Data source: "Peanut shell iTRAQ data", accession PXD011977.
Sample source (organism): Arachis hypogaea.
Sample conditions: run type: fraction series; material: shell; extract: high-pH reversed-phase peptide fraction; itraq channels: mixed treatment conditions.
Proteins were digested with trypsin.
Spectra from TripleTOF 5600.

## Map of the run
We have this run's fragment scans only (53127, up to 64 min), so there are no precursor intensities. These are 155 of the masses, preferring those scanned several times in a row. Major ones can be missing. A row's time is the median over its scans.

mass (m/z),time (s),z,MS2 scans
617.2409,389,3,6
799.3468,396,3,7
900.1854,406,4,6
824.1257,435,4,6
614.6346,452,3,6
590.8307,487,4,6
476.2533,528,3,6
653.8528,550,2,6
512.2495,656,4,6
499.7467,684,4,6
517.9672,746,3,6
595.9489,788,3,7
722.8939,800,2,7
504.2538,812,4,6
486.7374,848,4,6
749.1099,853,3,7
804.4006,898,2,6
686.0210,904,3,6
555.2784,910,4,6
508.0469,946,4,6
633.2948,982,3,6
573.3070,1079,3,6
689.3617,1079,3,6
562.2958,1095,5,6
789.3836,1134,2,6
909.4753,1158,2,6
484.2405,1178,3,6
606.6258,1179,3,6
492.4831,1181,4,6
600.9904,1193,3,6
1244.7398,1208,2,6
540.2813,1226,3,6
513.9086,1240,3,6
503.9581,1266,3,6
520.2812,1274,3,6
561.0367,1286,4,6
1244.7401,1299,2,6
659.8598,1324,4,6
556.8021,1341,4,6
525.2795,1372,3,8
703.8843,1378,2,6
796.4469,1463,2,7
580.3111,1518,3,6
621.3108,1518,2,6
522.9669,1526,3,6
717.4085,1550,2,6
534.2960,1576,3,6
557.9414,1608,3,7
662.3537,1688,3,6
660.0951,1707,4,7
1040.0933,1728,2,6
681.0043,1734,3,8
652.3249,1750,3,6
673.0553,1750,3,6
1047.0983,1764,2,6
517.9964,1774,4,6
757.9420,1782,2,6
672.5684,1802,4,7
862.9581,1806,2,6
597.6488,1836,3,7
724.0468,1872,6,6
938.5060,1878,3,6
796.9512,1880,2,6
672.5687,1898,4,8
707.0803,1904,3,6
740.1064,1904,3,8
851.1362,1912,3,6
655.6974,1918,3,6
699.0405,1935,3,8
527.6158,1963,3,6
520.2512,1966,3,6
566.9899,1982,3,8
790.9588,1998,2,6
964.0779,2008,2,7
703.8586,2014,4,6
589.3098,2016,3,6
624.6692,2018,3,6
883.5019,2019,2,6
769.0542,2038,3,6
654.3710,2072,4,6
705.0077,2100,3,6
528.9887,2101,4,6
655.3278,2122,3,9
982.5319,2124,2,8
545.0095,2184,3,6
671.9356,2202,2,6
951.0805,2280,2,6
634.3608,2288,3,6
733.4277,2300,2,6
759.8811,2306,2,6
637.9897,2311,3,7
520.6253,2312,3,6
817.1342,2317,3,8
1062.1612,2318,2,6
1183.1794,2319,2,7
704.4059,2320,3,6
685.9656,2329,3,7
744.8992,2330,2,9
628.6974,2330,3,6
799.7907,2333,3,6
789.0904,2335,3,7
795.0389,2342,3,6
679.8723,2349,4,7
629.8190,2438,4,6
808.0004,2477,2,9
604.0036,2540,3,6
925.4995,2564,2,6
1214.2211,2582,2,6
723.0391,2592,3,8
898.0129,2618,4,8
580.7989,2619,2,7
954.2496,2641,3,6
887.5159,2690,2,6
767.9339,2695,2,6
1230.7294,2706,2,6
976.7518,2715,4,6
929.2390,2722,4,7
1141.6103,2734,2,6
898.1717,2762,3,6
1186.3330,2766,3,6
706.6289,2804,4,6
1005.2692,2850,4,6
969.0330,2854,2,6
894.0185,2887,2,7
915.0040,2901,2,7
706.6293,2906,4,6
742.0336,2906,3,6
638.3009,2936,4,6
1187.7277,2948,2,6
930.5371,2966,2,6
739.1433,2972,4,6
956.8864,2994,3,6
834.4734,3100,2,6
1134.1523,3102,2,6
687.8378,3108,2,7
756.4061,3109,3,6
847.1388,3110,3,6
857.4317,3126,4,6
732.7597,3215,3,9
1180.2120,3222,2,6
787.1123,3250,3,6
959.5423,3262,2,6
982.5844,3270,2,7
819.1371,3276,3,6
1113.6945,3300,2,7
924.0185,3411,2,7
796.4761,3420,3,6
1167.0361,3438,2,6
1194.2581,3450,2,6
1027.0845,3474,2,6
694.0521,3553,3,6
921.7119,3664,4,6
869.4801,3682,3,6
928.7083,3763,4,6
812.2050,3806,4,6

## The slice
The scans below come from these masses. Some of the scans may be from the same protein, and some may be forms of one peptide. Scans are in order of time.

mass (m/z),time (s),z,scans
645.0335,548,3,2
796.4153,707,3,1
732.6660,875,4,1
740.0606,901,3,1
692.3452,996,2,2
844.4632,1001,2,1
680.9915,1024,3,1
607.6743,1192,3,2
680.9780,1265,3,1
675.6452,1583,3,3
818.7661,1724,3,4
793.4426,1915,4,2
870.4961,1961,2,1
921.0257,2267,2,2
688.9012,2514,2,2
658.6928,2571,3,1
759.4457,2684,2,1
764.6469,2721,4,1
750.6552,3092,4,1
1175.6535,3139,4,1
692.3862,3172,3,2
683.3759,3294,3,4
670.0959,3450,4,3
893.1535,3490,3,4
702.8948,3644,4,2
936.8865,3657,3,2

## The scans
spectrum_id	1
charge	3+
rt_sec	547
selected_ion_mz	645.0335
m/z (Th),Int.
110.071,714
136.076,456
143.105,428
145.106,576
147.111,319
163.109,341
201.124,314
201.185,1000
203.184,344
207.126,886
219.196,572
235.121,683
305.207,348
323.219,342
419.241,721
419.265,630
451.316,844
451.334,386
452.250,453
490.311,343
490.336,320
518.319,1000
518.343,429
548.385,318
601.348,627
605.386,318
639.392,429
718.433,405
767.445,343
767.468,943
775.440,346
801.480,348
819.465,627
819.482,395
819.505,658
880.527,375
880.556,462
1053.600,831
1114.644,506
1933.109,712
Suggested sequence: (itraq8)-NVTVTPHLGASTK(itraq8) (prob. 0.99)
Annotation:
m/z 110.07: imm H
m/z 451.32: y1
m/z 518.32: b2
m/z 601.35: b3-H2O
m/z 639.39: y3
m/z 718.43: b4
m/z 767.45: y5
m/z 801.48: b5-H2O
m/z 819.48: b5
m/z 880.53: y6
m/z 1053.60: b7
m/z 1114.64: y8
m/z 1933.11: parent

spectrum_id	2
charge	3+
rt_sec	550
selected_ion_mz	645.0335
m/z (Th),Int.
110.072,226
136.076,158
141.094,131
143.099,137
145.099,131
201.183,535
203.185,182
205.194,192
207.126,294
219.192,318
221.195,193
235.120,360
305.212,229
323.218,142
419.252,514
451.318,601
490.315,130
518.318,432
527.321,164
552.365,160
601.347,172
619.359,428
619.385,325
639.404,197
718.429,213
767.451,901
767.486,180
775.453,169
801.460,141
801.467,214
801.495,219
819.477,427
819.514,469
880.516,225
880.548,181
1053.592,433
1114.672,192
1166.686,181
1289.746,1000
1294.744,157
The same precursor as scan 1 and at about the same time. Shared peaks include scan 1's b2, b4, b5, b7, y1, y3 and y5.
Suggested sequence: (itraq8)-NVTVTPHLGASTK(itraq8) (prob. 0.99)
Annotation:
m/z 110.07: imm H
m/z 235.12: internal PH
m/z 305.21: cleaved tag
m/z 419.25: b1
m/z 451.32: y1
m/z 518.32: b2
m/z 552.37: y2
m/z 639.40: y3
m/z 718.43: b4
m/z 767.45: y5
m/z 801.47: b5-H2O
m/z 819.48: b5
m/z 880.55: y6
m/z 1053.59: b7
m/z 1114.67: y8
m/z 1166.69: b8
m/z 1294.74: b10

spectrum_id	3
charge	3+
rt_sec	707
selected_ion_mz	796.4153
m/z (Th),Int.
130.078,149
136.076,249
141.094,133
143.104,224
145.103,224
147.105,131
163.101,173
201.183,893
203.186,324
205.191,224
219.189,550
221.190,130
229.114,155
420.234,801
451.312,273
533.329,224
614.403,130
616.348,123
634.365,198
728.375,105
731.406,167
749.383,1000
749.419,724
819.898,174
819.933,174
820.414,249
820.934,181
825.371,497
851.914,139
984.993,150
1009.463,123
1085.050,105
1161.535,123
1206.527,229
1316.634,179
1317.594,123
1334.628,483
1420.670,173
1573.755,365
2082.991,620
Suggested sequence: (itraq8)-DLTDPVQDRNDEAYK(itraq8) (prob. 0.99)
Annotation:
m/z 136.08: imm Y
m/z 420.23: b1
m/z 451.31: y1
m/z 533.33: b2
m/z 616.35: b3-H2O
m/z 634.37: b3
m/z 749.38: b4
m/z 819.93: y11(2+)
m/z 851.91: b12(2+)
m/z 1573.76: b11

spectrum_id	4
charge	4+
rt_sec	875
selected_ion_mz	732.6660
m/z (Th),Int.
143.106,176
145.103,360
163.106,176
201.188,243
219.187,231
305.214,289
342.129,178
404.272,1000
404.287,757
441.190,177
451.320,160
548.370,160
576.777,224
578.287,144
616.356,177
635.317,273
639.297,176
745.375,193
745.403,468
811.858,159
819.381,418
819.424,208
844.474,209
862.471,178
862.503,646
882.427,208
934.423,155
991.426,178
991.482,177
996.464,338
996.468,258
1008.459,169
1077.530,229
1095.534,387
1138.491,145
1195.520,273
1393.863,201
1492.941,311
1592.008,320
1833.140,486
Suggested sequence: (itraq8)-SM(ox)TQNNVGALVVVK(itraq8)PGEQK(itraq8) (prob. 0.90)
Annotation:
m/z 305.21: cleaved tag
m/z 451.32: y1
m/z 844.47: y5-H2O
m/z 862.50: y5
m/z 882.43: b5
m/z 996.47: b6
m/z 1077.53: b7-H2O
m/z 1095.53: b7
m/z 1393.86: y7
m/z 1492.94: y8
m/z 1592.01: y9
m/z 1833.14: y12

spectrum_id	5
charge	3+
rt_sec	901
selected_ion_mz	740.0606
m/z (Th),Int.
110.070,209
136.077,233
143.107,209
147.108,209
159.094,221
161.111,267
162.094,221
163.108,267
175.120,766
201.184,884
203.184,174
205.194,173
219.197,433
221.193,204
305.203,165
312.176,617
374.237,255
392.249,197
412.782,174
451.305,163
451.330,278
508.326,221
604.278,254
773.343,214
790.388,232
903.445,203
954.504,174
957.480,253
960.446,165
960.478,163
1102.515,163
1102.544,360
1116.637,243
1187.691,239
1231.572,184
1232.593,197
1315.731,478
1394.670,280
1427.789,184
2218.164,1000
Suggested sequence: (itraq8)-SK(itraq8)YEAAGIWYEHR (prob. 0.99)
Annotation:
m/z 110.07: imm H
m/z 136.08: imm Y
m/z 159.09: imm W
m/z 175.12: y1
m/z 312.18: y2
m/z 392.25: b1
m/z 412.78: b2(2+)
m/z 604.28: y4
m/z 773.34: y5-NH3
m/z 903.45: y6
m/z 960.48: y7
m/z 1102.54: y9
m/z 1116.64: b4
m/z 1187.69: b5
m/z 1231.57: y10
m/z 1315.73: b7
m/z 1394.67: y11

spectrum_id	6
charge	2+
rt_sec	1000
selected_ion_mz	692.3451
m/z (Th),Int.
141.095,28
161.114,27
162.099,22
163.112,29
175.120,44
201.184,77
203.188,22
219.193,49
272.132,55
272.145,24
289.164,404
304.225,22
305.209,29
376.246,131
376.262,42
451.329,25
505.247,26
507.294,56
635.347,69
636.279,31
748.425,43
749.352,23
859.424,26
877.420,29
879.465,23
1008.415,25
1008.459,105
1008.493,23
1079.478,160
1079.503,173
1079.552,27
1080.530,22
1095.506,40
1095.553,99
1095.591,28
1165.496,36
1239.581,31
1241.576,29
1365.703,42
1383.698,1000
Suggested sequence: (itraq8)-AMQLMTDNR (prob. 0.99)
Annotation:
m/z 175.12: y1
m/z 272.13: y2-NH3
m/z 289.16: y2
m/z 376.25: b1
m/z 507.29: b2
m/z 635.35: b3
m/z 636.28: y5
m/z 748.43: b4
m/z 749.35: y6
m/z 859.42: y7-H2O
m/z 877.42: y7
m/z 879.47: b5
m/z 1008.46: y8
m/z 1095.55: b7
m/z 1383.70: parent

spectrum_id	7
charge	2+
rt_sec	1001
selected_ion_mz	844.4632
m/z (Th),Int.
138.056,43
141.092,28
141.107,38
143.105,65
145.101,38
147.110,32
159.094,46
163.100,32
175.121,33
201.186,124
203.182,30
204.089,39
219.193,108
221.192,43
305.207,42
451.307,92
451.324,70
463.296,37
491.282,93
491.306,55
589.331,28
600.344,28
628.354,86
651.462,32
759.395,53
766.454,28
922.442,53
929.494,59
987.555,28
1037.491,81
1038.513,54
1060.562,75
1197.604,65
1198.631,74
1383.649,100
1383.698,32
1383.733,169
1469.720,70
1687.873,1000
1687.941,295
Suggested sequence: (itraq8)-WHMYDTVK(itraq8) (prob. 0.99)
Annotation:
m/z 159.09: imm W
m/z 451.32: y1
m/z 463.30: a1
m/z 491.28: b1
m/z 628.35: b2
m/z 759.40: b3
m/z 766.45: y4
m/z 922.44: b4
m/z 1037.49: b5
m/z 1060.56: y6
m/z 1197.60: y7

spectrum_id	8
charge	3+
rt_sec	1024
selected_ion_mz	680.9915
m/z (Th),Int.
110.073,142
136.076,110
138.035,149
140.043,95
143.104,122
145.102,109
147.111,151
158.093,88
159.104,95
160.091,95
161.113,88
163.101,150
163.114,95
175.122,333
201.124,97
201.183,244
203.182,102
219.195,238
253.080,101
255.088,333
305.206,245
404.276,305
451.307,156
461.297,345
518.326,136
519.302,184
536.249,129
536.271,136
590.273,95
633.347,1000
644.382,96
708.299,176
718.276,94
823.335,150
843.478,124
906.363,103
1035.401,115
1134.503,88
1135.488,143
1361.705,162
Suggested sequence: (itraq8)-VDNPIVEM(ox)DGDEMTR (prob. 0.99)
Annotation:
m/z 158.09: y1-NH3
m/z 175.12: y1
m/z 404.28: b1
m/z 519.30: b2
m/z 536.25: y4
m/z 633.35: b3
m/z 708.30: y6
m/z 823.34: y7
m/z 843.48: b5
m/z 906.36: y8-CH4SO
m/z 1035.40: y9-CH4SO

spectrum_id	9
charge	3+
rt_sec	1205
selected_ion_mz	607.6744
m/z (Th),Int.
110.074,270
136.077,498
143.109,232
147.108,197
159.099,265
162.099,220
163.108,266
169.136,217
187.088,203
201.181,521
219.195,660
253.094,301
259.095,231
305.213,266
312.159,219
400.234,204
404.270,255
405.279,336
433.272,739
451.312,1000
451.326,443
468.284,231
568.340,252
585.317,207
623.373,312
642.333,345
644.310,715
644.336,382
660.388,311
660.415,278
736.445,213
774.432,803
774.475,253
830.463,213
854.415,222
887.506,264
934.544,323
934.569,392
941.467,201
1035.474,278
Suggested sequence: unassigned

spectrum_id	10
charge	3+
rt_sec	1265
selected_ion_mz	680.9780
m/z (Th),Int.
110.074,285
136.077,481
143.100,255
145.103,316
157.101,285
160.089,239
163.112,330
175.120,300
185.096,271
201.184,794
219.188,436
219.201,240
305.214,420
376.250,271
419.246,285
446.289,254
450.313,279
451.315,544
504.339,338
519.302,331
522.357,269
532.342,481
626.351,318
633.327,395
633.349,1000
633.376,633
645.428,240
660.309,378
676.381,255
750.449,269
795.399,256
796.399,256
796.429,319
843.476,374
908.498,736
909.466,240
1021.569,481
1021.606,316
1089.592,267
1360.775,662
The same precursor as scan 8, but 4 min later. Shared peaks include scan 8's b2, b3, b5 and y1.
Suggested sequence: (itraq8)-VDNPIVEM(ox)DGDEMTR (prob. 0.65); or (itraq8)-VDNPIVEMDGDEM(ox)TR (prob. 0.25)
The doubt is over which residue is modified.
Annotation, taking the likeliest candidate:
m/z 175.12: y1
m/z 305.21: cleaved tag
m/z 519.30: b2
m/z 633.35: b3
m/z 843.48: b5

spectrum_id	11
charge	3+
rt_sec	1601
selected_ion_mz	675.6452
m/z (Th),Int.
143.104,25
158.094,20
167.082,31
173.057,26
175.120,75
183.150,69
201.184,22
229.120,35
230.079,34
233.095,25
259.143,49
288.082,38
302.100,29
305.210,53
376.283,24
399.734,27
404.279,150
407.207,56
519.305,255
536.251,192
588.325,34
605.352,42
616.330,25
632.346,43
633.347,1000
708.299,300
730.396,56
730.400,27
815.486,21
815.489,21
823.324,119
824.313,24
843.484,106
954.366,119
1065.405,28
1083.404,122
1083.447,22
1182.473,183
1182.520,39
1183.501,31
Relative to scan 8, the neutral mass is about 16.04 Da lighter. Recurring here: scan 8's b1, b2, b3, b5, y1, y4, y6 and y7.
Suggested sequence: (itraq8)-VDNPIVEMDGDEMTR (prob. 0.99)
Annotation:
m/z 158.09: y1-NH3
m/z 173.06: internal DG
m/z 175.12: y1
m/z 229.12: internal VE
m/z 230.08: internal DN
m/z 233.10: internal MT
m/z 259.14: y2-NH3
m/z 288.08: internal DGD
m/z 302.10: internal GDE
m/z 305.21: cleaved tag
m/z 376.28: a1
m/z 404.28: b1
m/z 407.21: y3
m/z 519.31: b2
m/z 536.25: y4
m/z 605.35: a3
m/z 616.33: b3-NH3
m/z 633.35: b3
m/z 708.30: y6
m/z 730.40: b4
m/z 815.49: a5
m/z 823.32: y7
m/z 843.48: b5
m/z 954.37: y8
m/z 1065.41: y9-H2O
m/z 1083.40: y9
m/z 1182.47: y10

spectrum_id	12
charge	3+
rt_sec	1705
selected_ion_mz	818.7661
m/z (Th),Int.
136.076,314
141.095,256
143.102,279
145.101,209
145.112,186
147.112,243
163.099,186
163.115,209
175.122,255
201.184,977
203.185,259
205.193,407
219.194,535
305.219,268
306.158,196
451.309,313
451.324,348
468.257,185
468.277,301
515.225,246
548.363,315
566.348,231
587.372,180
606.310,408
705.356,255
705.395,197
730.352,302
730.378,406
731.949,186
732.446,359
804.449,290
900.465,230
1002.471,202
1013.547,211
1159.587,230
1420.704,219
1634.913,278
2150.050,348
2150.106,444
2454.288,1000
Suggested sequence: (itraq8)-YFDLGLPYRDQTDDK(itraq8) (prob. 0.90)
Annotation:
m/z 136.08: imm Y
m/z 451.32: y1
m/z 468.28: b1
m/z 566.35: y2
m/z 730.38: b3
m/z 900.47: b5
m/z 1002.47: b14(2+)
m/z 1013.55: b6
m/z 2454.29: parent

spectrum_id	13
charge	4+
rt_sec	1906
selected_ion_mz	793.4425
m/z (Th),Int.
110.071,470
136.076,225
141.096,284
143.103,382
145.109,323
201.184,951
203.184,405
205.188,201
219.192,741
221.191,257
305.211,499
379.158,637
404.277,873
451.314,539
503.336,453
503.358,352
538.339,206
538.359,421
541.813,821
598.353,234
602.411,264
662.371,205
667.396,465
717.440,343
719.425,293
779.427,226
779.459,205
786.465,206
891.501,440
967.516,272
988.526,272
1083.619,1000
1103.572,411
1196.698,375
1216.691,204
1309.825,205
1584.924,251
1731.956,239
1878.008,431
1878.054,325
Suggested sequence: (itraq8)-VVVDSSPDLPVHSIQVQVSNVESK(itraq8) (prob. 0.90)
Annotation:
m/z 110.07: imm H
m/z 305.21: cleaved tag
m/z 404.28: b1
m/z 451.31: y1
m/z 503.34: b2
m/z 538.34: y2
m/z 602.41: b3
m/z 667.40: y3
m/z 717.44: b4
m/z 786.47: b5-H2O
m/z 891.50: b6
m/z 967.52: y6
m/z 1103.57: b8
m/z 1731.96: b14-H2O
m/z 1878.01: b15

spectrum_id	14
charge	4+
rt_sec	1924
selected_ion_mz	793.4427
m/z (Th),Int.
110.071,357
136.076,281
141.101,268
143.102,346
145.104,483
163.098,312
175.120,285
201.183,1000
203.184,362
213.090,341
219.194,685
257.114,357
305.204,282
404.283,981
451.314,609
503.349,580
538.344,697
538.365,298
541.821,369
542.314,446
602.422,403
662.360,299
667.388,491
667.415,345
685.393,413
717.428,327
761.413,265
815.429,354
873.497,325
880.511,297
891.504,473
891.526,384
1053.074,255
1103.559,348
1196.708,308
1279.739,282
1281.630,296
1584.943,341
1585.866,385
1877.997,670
Same precursor as scan 13 and at about the same time. Recurring here: that scan's b1, b3, b4, b6, b15, y1, y2 and y3.
Suggested sequence: (itraq8)-VVVDSSPDLPVHSIQVQVSNVESK(itraq8) (prob. 0.90)
Annotation:
m/z 110.07: imm H
m/z 404.28: b1
m/z 451.31: y1
m/z 503.35: b2
m/z 538.34: y2
m/z 602.42: b3
m/z 662.36: internal PVHSIQ
m/z 667.39: y3
m/z 717.43: b4
m/z 873.50: b6-H2O
m/z 880.51: y5
m/z 891.50: b6
m/z 1053.07: b17(2+)
m/z 1585.87: parent(2+)
m/z 1878.00: b15

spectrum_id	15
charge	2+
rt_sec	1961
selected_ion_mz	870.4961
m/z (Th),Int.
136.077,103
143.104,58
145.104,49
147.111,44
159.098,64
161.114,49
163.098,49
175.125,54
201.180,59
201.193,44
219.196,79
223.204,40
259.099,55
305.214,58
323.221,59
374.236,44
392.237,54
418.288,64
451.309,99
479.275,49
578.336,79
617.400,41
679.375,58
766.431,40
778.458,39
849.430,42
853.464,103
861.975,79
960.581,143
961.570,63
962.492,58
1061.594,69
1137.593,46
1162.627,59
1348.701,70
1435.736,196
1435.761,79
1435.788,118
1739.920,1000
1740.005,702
Suggested sequence: (itraq8)-SSVTVLQNLTSMR (prob. 0.90)
Annotation:
m/z 392.24: b1
m/z 479.28: b2
m/z 578.34: b3
m/z 778.46: b5
m/z 849.43: y7
m/z 861.98: parent-NH3(2+)
m/z 962.49: y8
m/z 1061.59: y9
m/z 1162.63: y10
m/z 1348.70: y12

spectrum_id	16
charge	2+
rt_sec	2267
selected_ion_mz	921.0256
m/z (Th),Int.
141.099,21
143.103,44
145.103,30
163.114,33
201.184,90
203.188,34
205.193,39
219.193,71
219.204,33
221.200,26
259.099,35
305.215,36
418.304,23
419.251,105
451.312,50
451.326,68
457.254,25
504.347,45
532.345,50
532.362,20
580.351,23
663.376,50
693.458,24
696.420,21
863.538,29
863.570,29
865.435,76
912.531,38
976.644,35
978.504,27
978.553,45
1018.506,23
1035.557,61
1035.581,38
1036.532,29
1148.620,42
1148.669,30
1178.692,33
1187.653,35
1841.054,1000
Suggested sequence: (itraq8)-NLMSDIGILEK(itraq8) (prob. 0.99)
Annotation:
m/z 419.25: b1
m/z 451.31: y1
m/z 504.35: a2
m/z 532.35: b2
m/z 580.35: y2
m/z 663.38: b3
m/z 693.46: y3
m/z 863.54: y5
m/z 865.44: b5
m/z 912.53: parent-NH3(2+)
m/z 976.64: y6
m/z 978.50: b6
m/z 1018.51: b7-NH3
m/z 1035.56: b7
m/z 1148.62: b8
m/z 1178.69: y8
m/z 1841.05: parent

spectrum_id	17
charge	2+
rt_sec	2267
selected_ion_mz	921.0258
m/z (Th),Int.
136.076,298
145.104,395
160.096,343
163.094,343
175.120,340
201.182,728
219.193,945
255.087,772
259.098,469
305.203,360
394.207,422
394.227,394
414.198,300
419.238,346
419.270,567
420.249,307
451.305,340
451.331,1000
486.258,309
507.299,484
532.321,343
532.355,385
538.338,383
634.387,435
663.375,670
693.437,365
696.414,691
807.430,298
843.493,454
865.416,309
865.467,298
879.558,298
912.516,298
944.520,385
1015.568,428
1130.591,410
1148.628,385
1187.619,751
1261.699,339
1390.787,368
Suggested sequence: (itraq8)-NLMSDIGILEK(itraq8) (prob. 0.90)
Annotation:
m/z 663.38: b3
m/z 693.44: y3
m/z 912.52: parent-NH3(2+)
m/z 1148.63: b8
m/z 1261.70: b9

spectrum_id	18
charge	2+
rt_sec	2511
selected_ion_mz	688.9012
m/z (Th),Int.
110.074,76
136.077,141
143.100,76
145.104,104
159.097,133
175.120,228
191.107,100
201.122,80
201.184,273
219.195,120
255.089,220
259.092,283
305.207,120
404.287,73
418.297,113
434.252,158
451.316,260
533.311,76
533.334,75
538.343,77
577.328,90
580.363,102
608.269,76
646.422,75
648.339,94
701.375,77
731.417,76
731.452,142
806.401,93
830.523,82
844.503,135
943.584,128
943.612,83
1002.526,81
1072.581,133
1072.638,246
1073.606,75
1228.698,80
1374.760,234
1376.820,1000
Suggested sequence: (itraq8)-EVIAILMQR (prob. 0.99)
Annotation:
m/z 175.12: y1
m/z 434.25: b1
m/z 533.33: b2
m/z 731.42: y6
m/z 830.52: b5
m/z 844.50: y7
m/z 943.58: y8
m/z 943.61: b6
m/z 1376.82: parent

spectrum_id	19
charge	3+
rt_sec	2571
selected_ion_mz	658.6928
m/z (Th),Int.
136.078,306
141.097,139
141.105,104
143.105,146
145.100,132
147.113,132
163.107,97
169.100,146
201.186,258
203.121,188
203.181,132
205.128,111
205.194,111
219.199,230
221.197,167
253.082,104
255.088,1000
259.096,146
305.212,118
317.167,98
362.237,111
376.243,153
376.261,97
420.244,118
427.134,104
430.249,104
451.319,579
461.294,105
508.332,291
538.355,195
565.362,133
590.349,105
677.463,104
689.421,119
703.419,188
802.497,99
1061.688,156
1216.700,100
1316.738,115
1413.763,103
Suggested sequence: (itraq8)-ALVDAAADYLESK(itraq8) (prob. 0.90)
Annotation:
m/z 136.08: imm Y
m/z 305.21: cleaved tag
m/z 376.24: b1
m/z 451.32: y1
m/z 538.36: y2
m/z 703.42: b4

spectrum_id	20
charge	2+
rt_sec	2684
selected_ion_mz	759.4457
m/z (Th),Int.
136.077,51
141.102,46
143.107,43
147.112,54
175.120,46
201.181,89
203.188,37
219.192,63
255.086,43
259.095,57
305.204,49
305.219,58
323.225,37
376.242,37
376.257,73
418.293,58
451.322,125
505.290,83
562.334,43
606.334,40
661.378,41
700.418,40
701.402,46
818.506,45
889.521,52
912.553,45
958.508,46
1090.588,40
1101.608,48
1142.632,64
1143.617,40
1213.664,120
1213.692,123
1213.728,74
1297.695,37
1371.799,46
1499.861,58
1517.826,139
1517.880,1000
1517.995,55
Suggested sequence: (itraq8)-AETIVALLNNR (prob. 0.99)
Annotation:
m/z 175.12: y1
m/z 376.26: b1
m/z 505.29: b2
m/z 606.33: b3
m/z 700.42: y6
m/z 701.40: b4-H2O
m/z 818.51: b5
m/z 889.52: b6
m/z 912.55: y8
m/z 1142.63: y10
m/z 1517.88: parent

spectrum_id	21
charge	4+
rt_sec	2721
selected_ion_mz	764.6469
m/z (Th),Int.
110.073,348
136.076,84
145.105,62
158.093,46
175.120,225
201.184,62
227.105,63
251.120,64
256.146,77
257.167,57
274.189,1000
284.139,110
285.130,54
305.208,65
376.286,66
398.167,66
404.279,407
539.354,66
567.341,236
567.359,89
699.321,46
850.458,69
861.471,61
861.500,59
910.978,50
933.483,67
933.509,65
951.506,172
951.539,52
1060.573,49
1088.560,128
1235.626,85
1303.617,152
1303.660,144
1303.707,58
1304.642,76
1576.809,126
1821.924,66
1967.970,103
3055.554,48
Suggested sequence: (itraq8)-VYPEGTHFMIPWFERPVIYDVR (prob. 0.90)
Annotation:
m/z 110.07: imm H
m/z 136.08: imm Y
m/z 158.09: y1-NH3
m/z 175.12: y1
m/z 256.15: internal PW-CO
m/z 274.19: y2
m/z 284.14: internal PW
m/z 376.29: a1
m/z 404.28: b1
m/z 539.35: a2
m/z 567.34: b2
m/z 850.46: b5
m/z 861.47: y7
m/z 910.98: y14(2+)
m/z 933.51: b6-H2O
m/z 951.51: b6
m/z 1060.57: a7
m/z 1088.56: b7
m/z 1235.63: b8
m/z 1576.81: b11
m/z 3055.55: parent

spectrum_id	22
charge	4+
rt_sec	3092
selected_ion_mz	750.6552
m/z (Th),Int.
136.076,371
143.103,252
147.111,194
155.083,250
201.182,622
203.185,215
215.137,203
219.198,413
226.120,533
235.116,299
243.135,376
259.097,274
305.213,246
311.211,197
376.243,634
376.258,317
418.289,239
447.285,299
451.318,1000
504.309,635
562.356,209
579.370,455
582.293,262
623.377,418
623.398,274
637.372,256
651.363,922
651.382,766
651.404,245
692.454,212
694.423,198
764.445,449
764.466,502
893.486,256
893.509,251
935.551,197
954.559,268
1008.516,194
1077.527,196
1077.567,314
Suggested sequence: (itraq8)-AAGFIEN(deam)SFLELEPGAINELQK(itraq8) (prob. 0.45); or (itraq8)-AAGFIEN(deam)SFLELEPGALNELQK(itraq8) (prob. 0.45); or (itraq8)-AAGFIENSFLELEPGAINELQK(itraq8) selected as M+1 (prob. 0.05)
Annotation, taking the likeliest candidate:
m/z 155.08: internal PG
m/z 215.14: internal IE-CO
m/z 226.12: internal PGA
m/z 243.14: internal IE
m/z 305.21: cleaved tag
m/z 376.24: b1
m/z 447.29: b2
m/z 451.32: y1
m/z 504.31: b3
m/z 562.36: y2-NH3
m/z 579.37: y2
m/z 623.38: a4
m/z 637.37: y9(2+)
m/z 651.38: b4
m/z 692.45: y3
m/z 764.47: b5
m/z 893.51: b6
m/z 935.55: y5
m/z 1008.52: b7
m/z 1077.57: b8-H2O

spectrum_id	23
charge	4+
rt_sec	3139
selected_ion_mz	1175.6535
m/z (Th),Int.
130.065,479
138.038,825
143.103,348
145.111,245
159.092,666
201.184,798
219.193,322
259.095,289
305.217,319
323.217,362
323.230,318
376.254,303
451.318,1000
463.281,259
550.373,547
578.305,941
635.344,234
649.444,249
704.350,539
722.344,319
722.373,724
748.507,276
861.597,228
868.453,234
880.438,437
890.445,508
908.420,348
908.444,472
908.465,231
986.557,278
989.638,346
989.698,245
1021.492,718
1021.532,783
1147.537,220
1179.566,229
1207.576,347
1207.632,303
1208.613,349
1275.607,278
Suggested sequence: none found

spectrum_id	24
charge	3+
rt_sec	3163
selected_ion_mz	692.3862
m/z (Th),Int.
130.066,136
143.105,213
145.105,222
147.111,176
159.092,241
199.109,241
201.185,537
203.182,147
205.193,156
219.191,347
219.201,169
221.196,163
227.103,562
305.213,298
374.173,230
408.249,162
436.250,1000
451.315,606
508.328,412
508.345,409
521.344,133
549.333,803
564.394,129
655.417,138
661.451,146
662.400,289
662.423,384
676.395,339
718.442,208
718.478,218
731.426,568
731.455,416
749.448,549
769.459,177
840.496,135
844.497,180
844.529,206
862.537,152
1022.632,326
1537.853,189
Suggested sequence: (itraq8)-MLLSIPEFANFGK(itraq8) (prob. 0.99)
Annotation:
m/z 199.11: internal PE-CO
m/z 227.10: internal PE
m/z 305.21: cleaved tag
m/z 374.17: internal PEF
m/z 436.25: b1
m/z 451.32: y1
m/z 508.35: y2
m/z 521.34: a2
m/z 549.33: b2
m/z 655.42: y3
m/z 662.42: b3
m/z 731.46: b4-H2O
m/z 749.45: b4
m/z 769.46: y4
m/z 840.50: y5
m/z 844.53: b5-H2O
m/z 862.54: b5

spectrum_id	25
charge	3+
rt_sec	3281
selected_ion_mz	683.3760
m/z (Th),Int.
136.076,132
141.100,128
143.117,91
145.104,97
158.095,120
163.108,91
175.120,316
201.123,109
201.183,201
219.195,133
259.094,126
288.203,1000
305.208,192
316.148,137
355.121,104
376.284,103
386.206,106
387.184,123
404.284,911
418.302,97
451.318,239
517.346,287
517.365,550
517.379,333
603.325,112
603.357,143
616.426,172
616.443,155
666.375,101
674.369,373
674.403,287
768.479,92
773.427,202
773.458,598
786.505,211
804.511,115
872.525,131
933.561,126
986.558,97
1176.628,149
Suggested sequence: (itraq8)-VLVSTEENVVASLDLR (prob. 0.99)
Annotation:
m/z 158.10: y1-NH3
m/z 175.12: y1
m/z 201.12: internal SL
m/z 259.09: internal EE
m/z 288.20: y2
m/z 376.28: a1
m/z 386.21: y3-NH3
m/z 404.28: b1
m/z 517.37: b2
m/z 603.36: y5
m/z 616.43: b3
m/z 773.46: y7
m/z 786.51: b5-H2O
m/z 804.51: b5
m/z 872.53: y8
m/z 933.56: b6
m/z 986.56: y9
m/z 1176.63: b8

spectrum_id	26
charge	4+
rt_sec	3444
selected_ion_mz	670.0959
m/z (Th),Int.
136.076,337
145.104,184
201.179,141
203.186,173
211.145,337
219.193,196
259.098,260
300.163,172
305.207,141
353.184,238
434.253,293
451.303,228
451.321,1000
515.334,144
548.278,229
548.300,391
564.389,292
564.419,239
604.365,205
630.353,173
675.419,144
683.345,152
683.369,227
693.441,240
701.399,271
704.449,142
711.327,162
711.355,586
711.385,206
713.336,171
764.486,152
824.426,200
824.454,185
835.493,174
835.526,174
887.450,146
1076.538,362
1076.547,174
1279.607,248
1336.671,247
Suggested sequence: (itraq8)-ENYLNTEEFIDAVAAELK(itraq8) (prob. 0.90)
Annotation:
m/z 136.08: imm Y
m/z 434.25: b1
m/z 451.32: y1
m/z 548.30: b2
m/z 683.37: a3
m/z 693.44: y3
m/z 711.36: b3
m/z 764.49: y4
m/z 824.45: b4
m/z 835.53: y5
m/z 1279.61: b8-H2O

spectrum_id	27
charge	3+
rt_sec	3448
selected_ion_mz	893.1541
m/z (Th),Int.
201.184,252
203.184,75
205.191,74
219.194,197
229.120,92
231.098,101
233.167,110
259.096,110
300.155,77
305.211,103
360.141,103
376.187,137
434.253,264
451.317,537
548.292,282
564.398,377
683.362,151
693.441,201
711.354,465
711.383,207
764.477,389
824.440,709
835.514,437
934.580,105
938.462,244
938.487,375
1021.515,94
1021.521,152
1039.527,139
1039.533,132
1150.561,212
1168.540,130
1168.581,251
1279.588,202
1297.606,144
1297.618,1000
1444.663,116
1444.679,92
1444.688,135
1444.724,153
Same neutral mass as scan 26, in a different charge state and at about the same time. The peaks in common include that scan's b1, b2, b3, b4, y1, y3, y4 and y5.
Suggested sequence: (itraq8)-ENYLNTEEFIDAVAAELK(itraq8) (prob. 0.99)
Annotation:
m/z 231.10: internal TE
m/z 300.16: internal IDA
m/z 305.21: cleaved tag
m/z 360.14: internal TEE
m/z 376.19: internal FID
m/z 434.25: b1
m/z 451.32: y1
m/z 548.29: b2
m/z 564.40: y2
m/z 683.36: a3
m/z 693.44: y3
m/z 711.35: b3
m/z 764.48: y4
m/z 824.44: b4
m/z 835.51: y5
m/z 934.58: y6
m/z 938.49: b5
m/z 1021.52: b6-H2O
m/z 1039.53: b6
m/z 1150.56: b7-H2O
m/z 1168.58: b7
m/z 1279.59: b8-H2O
m/z 1297.62: b8
m/z 1444.69: b9

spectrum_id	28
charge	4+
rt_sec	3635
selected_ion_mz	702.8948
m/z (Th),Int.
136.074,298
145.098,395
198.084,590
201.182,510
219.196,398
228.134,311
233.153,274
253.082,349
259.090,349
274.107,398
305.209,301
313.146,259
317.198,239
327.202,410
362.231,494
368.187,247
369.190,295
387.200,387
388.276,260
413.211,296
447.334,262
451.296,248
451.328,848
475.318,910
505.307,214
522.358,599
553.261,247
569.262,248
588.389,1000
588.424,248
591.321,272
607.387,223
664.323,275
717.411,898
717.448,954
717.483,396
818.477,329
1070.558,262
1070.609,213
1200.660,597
Suggested sequence: (itraq8)-GIIEPISDAIVNLVNADFTAK(itraq8) (prob. 0.90)
Annotation:
m/z 305.21: cleaved tag
m/z 327.20: internal IVN
m/z 362.23: b1
m/z 475.32: b2
m/z 522.36: y2
m/z 717.45: b4
m/z 1070.56: y7
m/z 1200.66: b9

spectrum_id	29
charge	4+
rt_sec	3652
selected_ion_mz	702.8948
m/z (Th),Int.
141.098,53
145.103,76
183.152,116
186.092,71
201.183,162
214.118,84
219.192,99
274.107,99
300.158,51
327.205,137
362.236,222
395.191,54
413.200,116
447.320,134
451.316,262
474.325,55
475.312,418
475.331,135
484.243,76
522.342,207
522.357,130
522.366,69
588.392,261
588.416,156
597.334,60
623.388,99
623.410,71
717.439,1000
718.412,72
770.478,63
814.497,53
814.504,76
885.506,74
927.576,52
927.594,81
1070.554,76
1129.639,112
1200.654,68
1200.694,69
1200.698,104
The same precursor as scan 28 and at about the same time. Shared peaks include scan 28's b1, b2, b4 and y2.
Suggested sequence: (itraq8)-GIIEPISDAIVNLVNADFTAK(itraq8) (prob. 0.99)
Annotation:
m/z 214.12: internal VN
m/z 300.16: internal DAI
m/z 327.21: internal IVN
m/z 362.24: b1
m/z 413.20: internal PISD
m/z 447.32: a2
m/z 451.32: y1
m/z 475.31: b2
m/z 484.24: internal PISDA
m/z 522.36: y2
m/z 588.39: b3
m/z 623.41: y3
m/z 717.44: b4
m/z 770.48: y4
m/z 814.50: b5
m/z 885.51: y5
m/z 927.58: b6
m/z 1129.64: b8
m/z 1200.69: b9

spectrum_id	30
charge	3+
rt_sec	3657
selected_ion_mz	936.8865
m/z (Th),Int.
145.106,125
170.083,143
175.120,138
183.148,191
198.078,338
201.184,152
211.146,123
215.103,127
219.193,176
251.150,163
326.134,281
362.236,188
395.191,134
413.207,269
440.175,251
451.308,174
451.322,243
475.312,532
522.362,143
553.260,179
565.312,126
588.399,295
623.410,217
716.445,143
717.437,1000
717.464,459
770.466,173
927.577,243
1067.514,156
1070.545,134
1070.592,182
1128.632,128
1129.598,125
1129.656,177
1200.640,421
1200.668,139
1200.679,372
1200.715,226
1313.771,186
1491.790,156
Same neutral mass as scan 28, at another charge and at about the same time. Shared peaks include that scan's b1, b2, b4, b9 and y2.
Suggested sequence: (itraq8)-GIIEPISDAIVNLVNADFTAK(itraq8) (prob. 0.99)
Annotation:
m/z 211.15: internal PI
m/z 362.24: b1
m/z 413.21: internal PISD
m/z 451.32: y1
m/z 475.31: b2
m/z 522.36: y2
m/z 588.40: b3
m/z 623.41: y3
m/z 717.44: b4
m/z 770.47: y4
m/z 927.58: b6
m/z 1070.59: y7
m/z 1129.66: b8
m/z 1200.68: b9
m/z 1313.77: b10

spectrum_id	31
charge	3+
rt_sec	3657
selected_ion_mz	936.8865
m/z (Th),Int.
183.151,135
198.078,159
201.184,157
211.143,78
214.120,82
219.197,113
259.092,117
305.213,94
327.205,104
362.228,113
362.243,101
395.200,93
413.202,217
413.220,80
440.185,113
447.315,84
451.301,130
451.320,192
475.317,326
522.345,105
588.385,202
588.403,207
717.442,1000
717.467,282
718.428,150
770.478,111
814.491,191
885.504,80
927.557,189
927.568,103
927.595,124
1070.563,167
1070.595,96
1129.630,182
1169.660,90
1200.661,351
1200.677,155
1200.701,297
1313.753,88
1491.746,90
The same precursor as scan 30 and at about the same time. Recurring here: that scan's b2, b3, b4, b6, b9, b10, y1 and y4.
Suggested sequence: (itraq8)-GIIEPISDAIVNLVNADFTAK(itraq8) (prob. 0.99)
Annotation:
m/z 211.14: internal PI
m/z 214.12: internal VN
m/z 305.21: cleaved tag
m/z 362.23: b1
m/z 413.20: internal PISD
m/z 447.32: a2
m/z 451.32: y1
m/z 475.32: b2
m/z 588.40: b3
m/z 717.44: b4
m/z 770.48: y4
m/z 814.49: b5
m/z 885.50: y5
m/z 927.57: b6
m/z 1070.56: y7
m/z 1129.63: b8
m/z 1169.66: y8
m/z 1200.68: b9
m/z 1313.75: b10

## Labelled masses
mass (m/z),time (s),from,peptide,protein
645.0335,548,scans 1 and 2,(itraq8)-NVTVTPHLGASTK(itraq8),D-3-phosphoglycerate dehydrogenase (A0A444ZB77)
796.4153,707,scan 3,(itraq8)-DLTDPVQDRNDEAYK(itraq8),Glycosyltransferase (A0A445EHW0)
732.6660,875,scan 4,(itraq8)-SM(ox)TQNNVGALVVVK(itraq8)PGEQK(itraq8),CBS domain-containing protein (A0A444YBV0)
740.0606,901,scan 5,(itraq8)-SK(itraq8)YEAAGIWYEHR,Isocitrate dehydrogenase [NADP] (A0A444YCA5)
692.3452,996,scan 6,(itraq8)-AMQLMTDNR,CBS domain-containing protein (A0A444YBV0)
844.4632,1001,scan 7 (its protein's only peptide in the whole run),(itraq8)-WHMYDTVK(itraq8),"Succinate dehydrogenase [ubiquinone] flavoprotein subunit, mitochondrial (A0A444WS55) (rests on one peptide)"
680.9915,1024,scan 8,(itraq8)-VDNPIVEM(ox)DGDEMTR,Isocitrate dehydrogenase [NADP] (A0A444YCA5)
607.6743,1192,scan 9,unlabelled,-
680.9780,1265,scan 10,(itraq8)-VDNPIVEM(ox)DGDEMTR (site uncertain),Isocitrate dehydrogenase [NADP] (A0A444YCA5)
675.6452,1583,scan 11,(itraq8)-VDNPIVEMDGDEMTR,Isocitrate dehydrogenase [NADP] (A0A444YCA5)
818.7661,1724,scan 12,(itraq8)-YFDLGLPYRDQTDDK(itraq8),Isocitrate dehydrogenase [NADP] (A0A444YCA5)
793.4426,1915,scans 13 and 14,(itraq8)-VVVDSSPDLPVHSIQVQVSNVESK(itraq8),D-3-phosphoglycerate dehydrogenase (A0A444ZB77)
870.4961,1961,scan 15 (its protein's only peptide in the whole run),(itraq8)-SSVTVLQNLTSMR,CDK5RAP3-like protein (A0A445ED64) (rests on one peptide)
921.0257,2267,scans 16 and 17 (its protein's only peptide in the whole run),(itraq8)-NLMSDIGILEK(itraq8),2-alkenal reductase (NADP(+)-dependent) (A0A445EIT0) (rests on one peptide)
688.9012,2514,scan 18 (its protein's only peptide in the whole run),(itraq8)-EVIAILMQR,40S ribosomal protein S4 (A0A444YDJ9) (rests on one peptide)
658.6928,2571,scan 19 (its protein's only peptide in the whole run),(itraq8)-ALVDAAADYLESK(itraq8),Exportin-1/Importin-beta-like domain-containing protein (A0A444YRP1) (rests on one peptide)
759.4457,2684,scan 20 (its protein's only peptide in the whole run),(itraq8)-AETIVALLNNR,ENTH domain-containing protein (A0A444YVZ3) (rests on one peptide)
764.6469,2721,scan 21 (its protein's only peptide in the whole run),(itraq8)-VYPEGTHFMIPWFERPVIYDVR,Prohibitin (A0A445A755) (rests on one peptide)
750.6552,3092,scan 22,(itraq8)-AAGFIEN(deam)SFLELEPGAINELQK(itraq8) (I or L uncertain),Glycosyltransferase (A0A445EHW0)
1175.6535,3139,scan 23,unlabelled,-
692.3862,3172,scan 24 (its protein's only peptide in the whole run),(itraq8)-MLLSIPEFANFGK(itraq8),Coatomer subunit gamma (A0A445E3K4) (rests on one peptide)
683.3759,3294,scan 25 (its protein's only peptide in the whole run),(itraq8)-VLVSTEENVVASLDLR,ER membrane protein complex subunit 1 (A0A445B4I2) (rests on one peptide)
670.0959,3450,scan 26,(itraq8)-ENYLNTEEFIDAVAAELK(itraq8),Isocitrate dehydrogenase [NADP] (A0A444YCA5)
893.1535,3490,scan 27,(itraq8)-ENYLNTEEFIDAVAAELK(itraq8),Isocitrate dehydrogenase [NADP] (A0A444YCA5)
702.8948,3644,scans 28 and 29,(itraq8)-GIIEPISDAIVNLVNADFTAK(itraq8),D-3-phosphoglycerate dehydrogenase (A0A444ZB77)
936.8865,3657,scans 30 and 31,(itraq8)-GIIEPISDAIVNLVNADFTAK(itraq8),D-3-phosphoglycerate dehydrogenase (A0A444ZB77)

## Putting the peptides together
- Scans 1, 2, 13, 14, 28, 29, 30 and 31: 3 peptides of D-3-phosphoglycerate dehydrogenase (Ahy_B04g068939, A0A444ZB77). These scans cover residues 359-371, 463-483 and 494-517 of its 629 residues.
- Scans 3 and 22: 2 peptides of Glycosyltransferase (Ahy_A02g009745, A0A445EHW0). These scans cover residues 188-202 and 214-235 of its 480 residues.
- Scans 4 and 6: 2 peptides of CBS domain-containing protein (Ahy_B07g087366, A0A444YBV0). These scans cover residues 86-104 and 153-161 of its 206 residues.
- Scans 5, 8, 10, 11, 12, 26 and 27: 4 peptides of Isocitrate dehydrogenase [NADP] (Ahy_A07g032256, A0A444YCA5). These scans cover residues 8-22, 43-57, 238-250 and 389-406 of its 411 residues.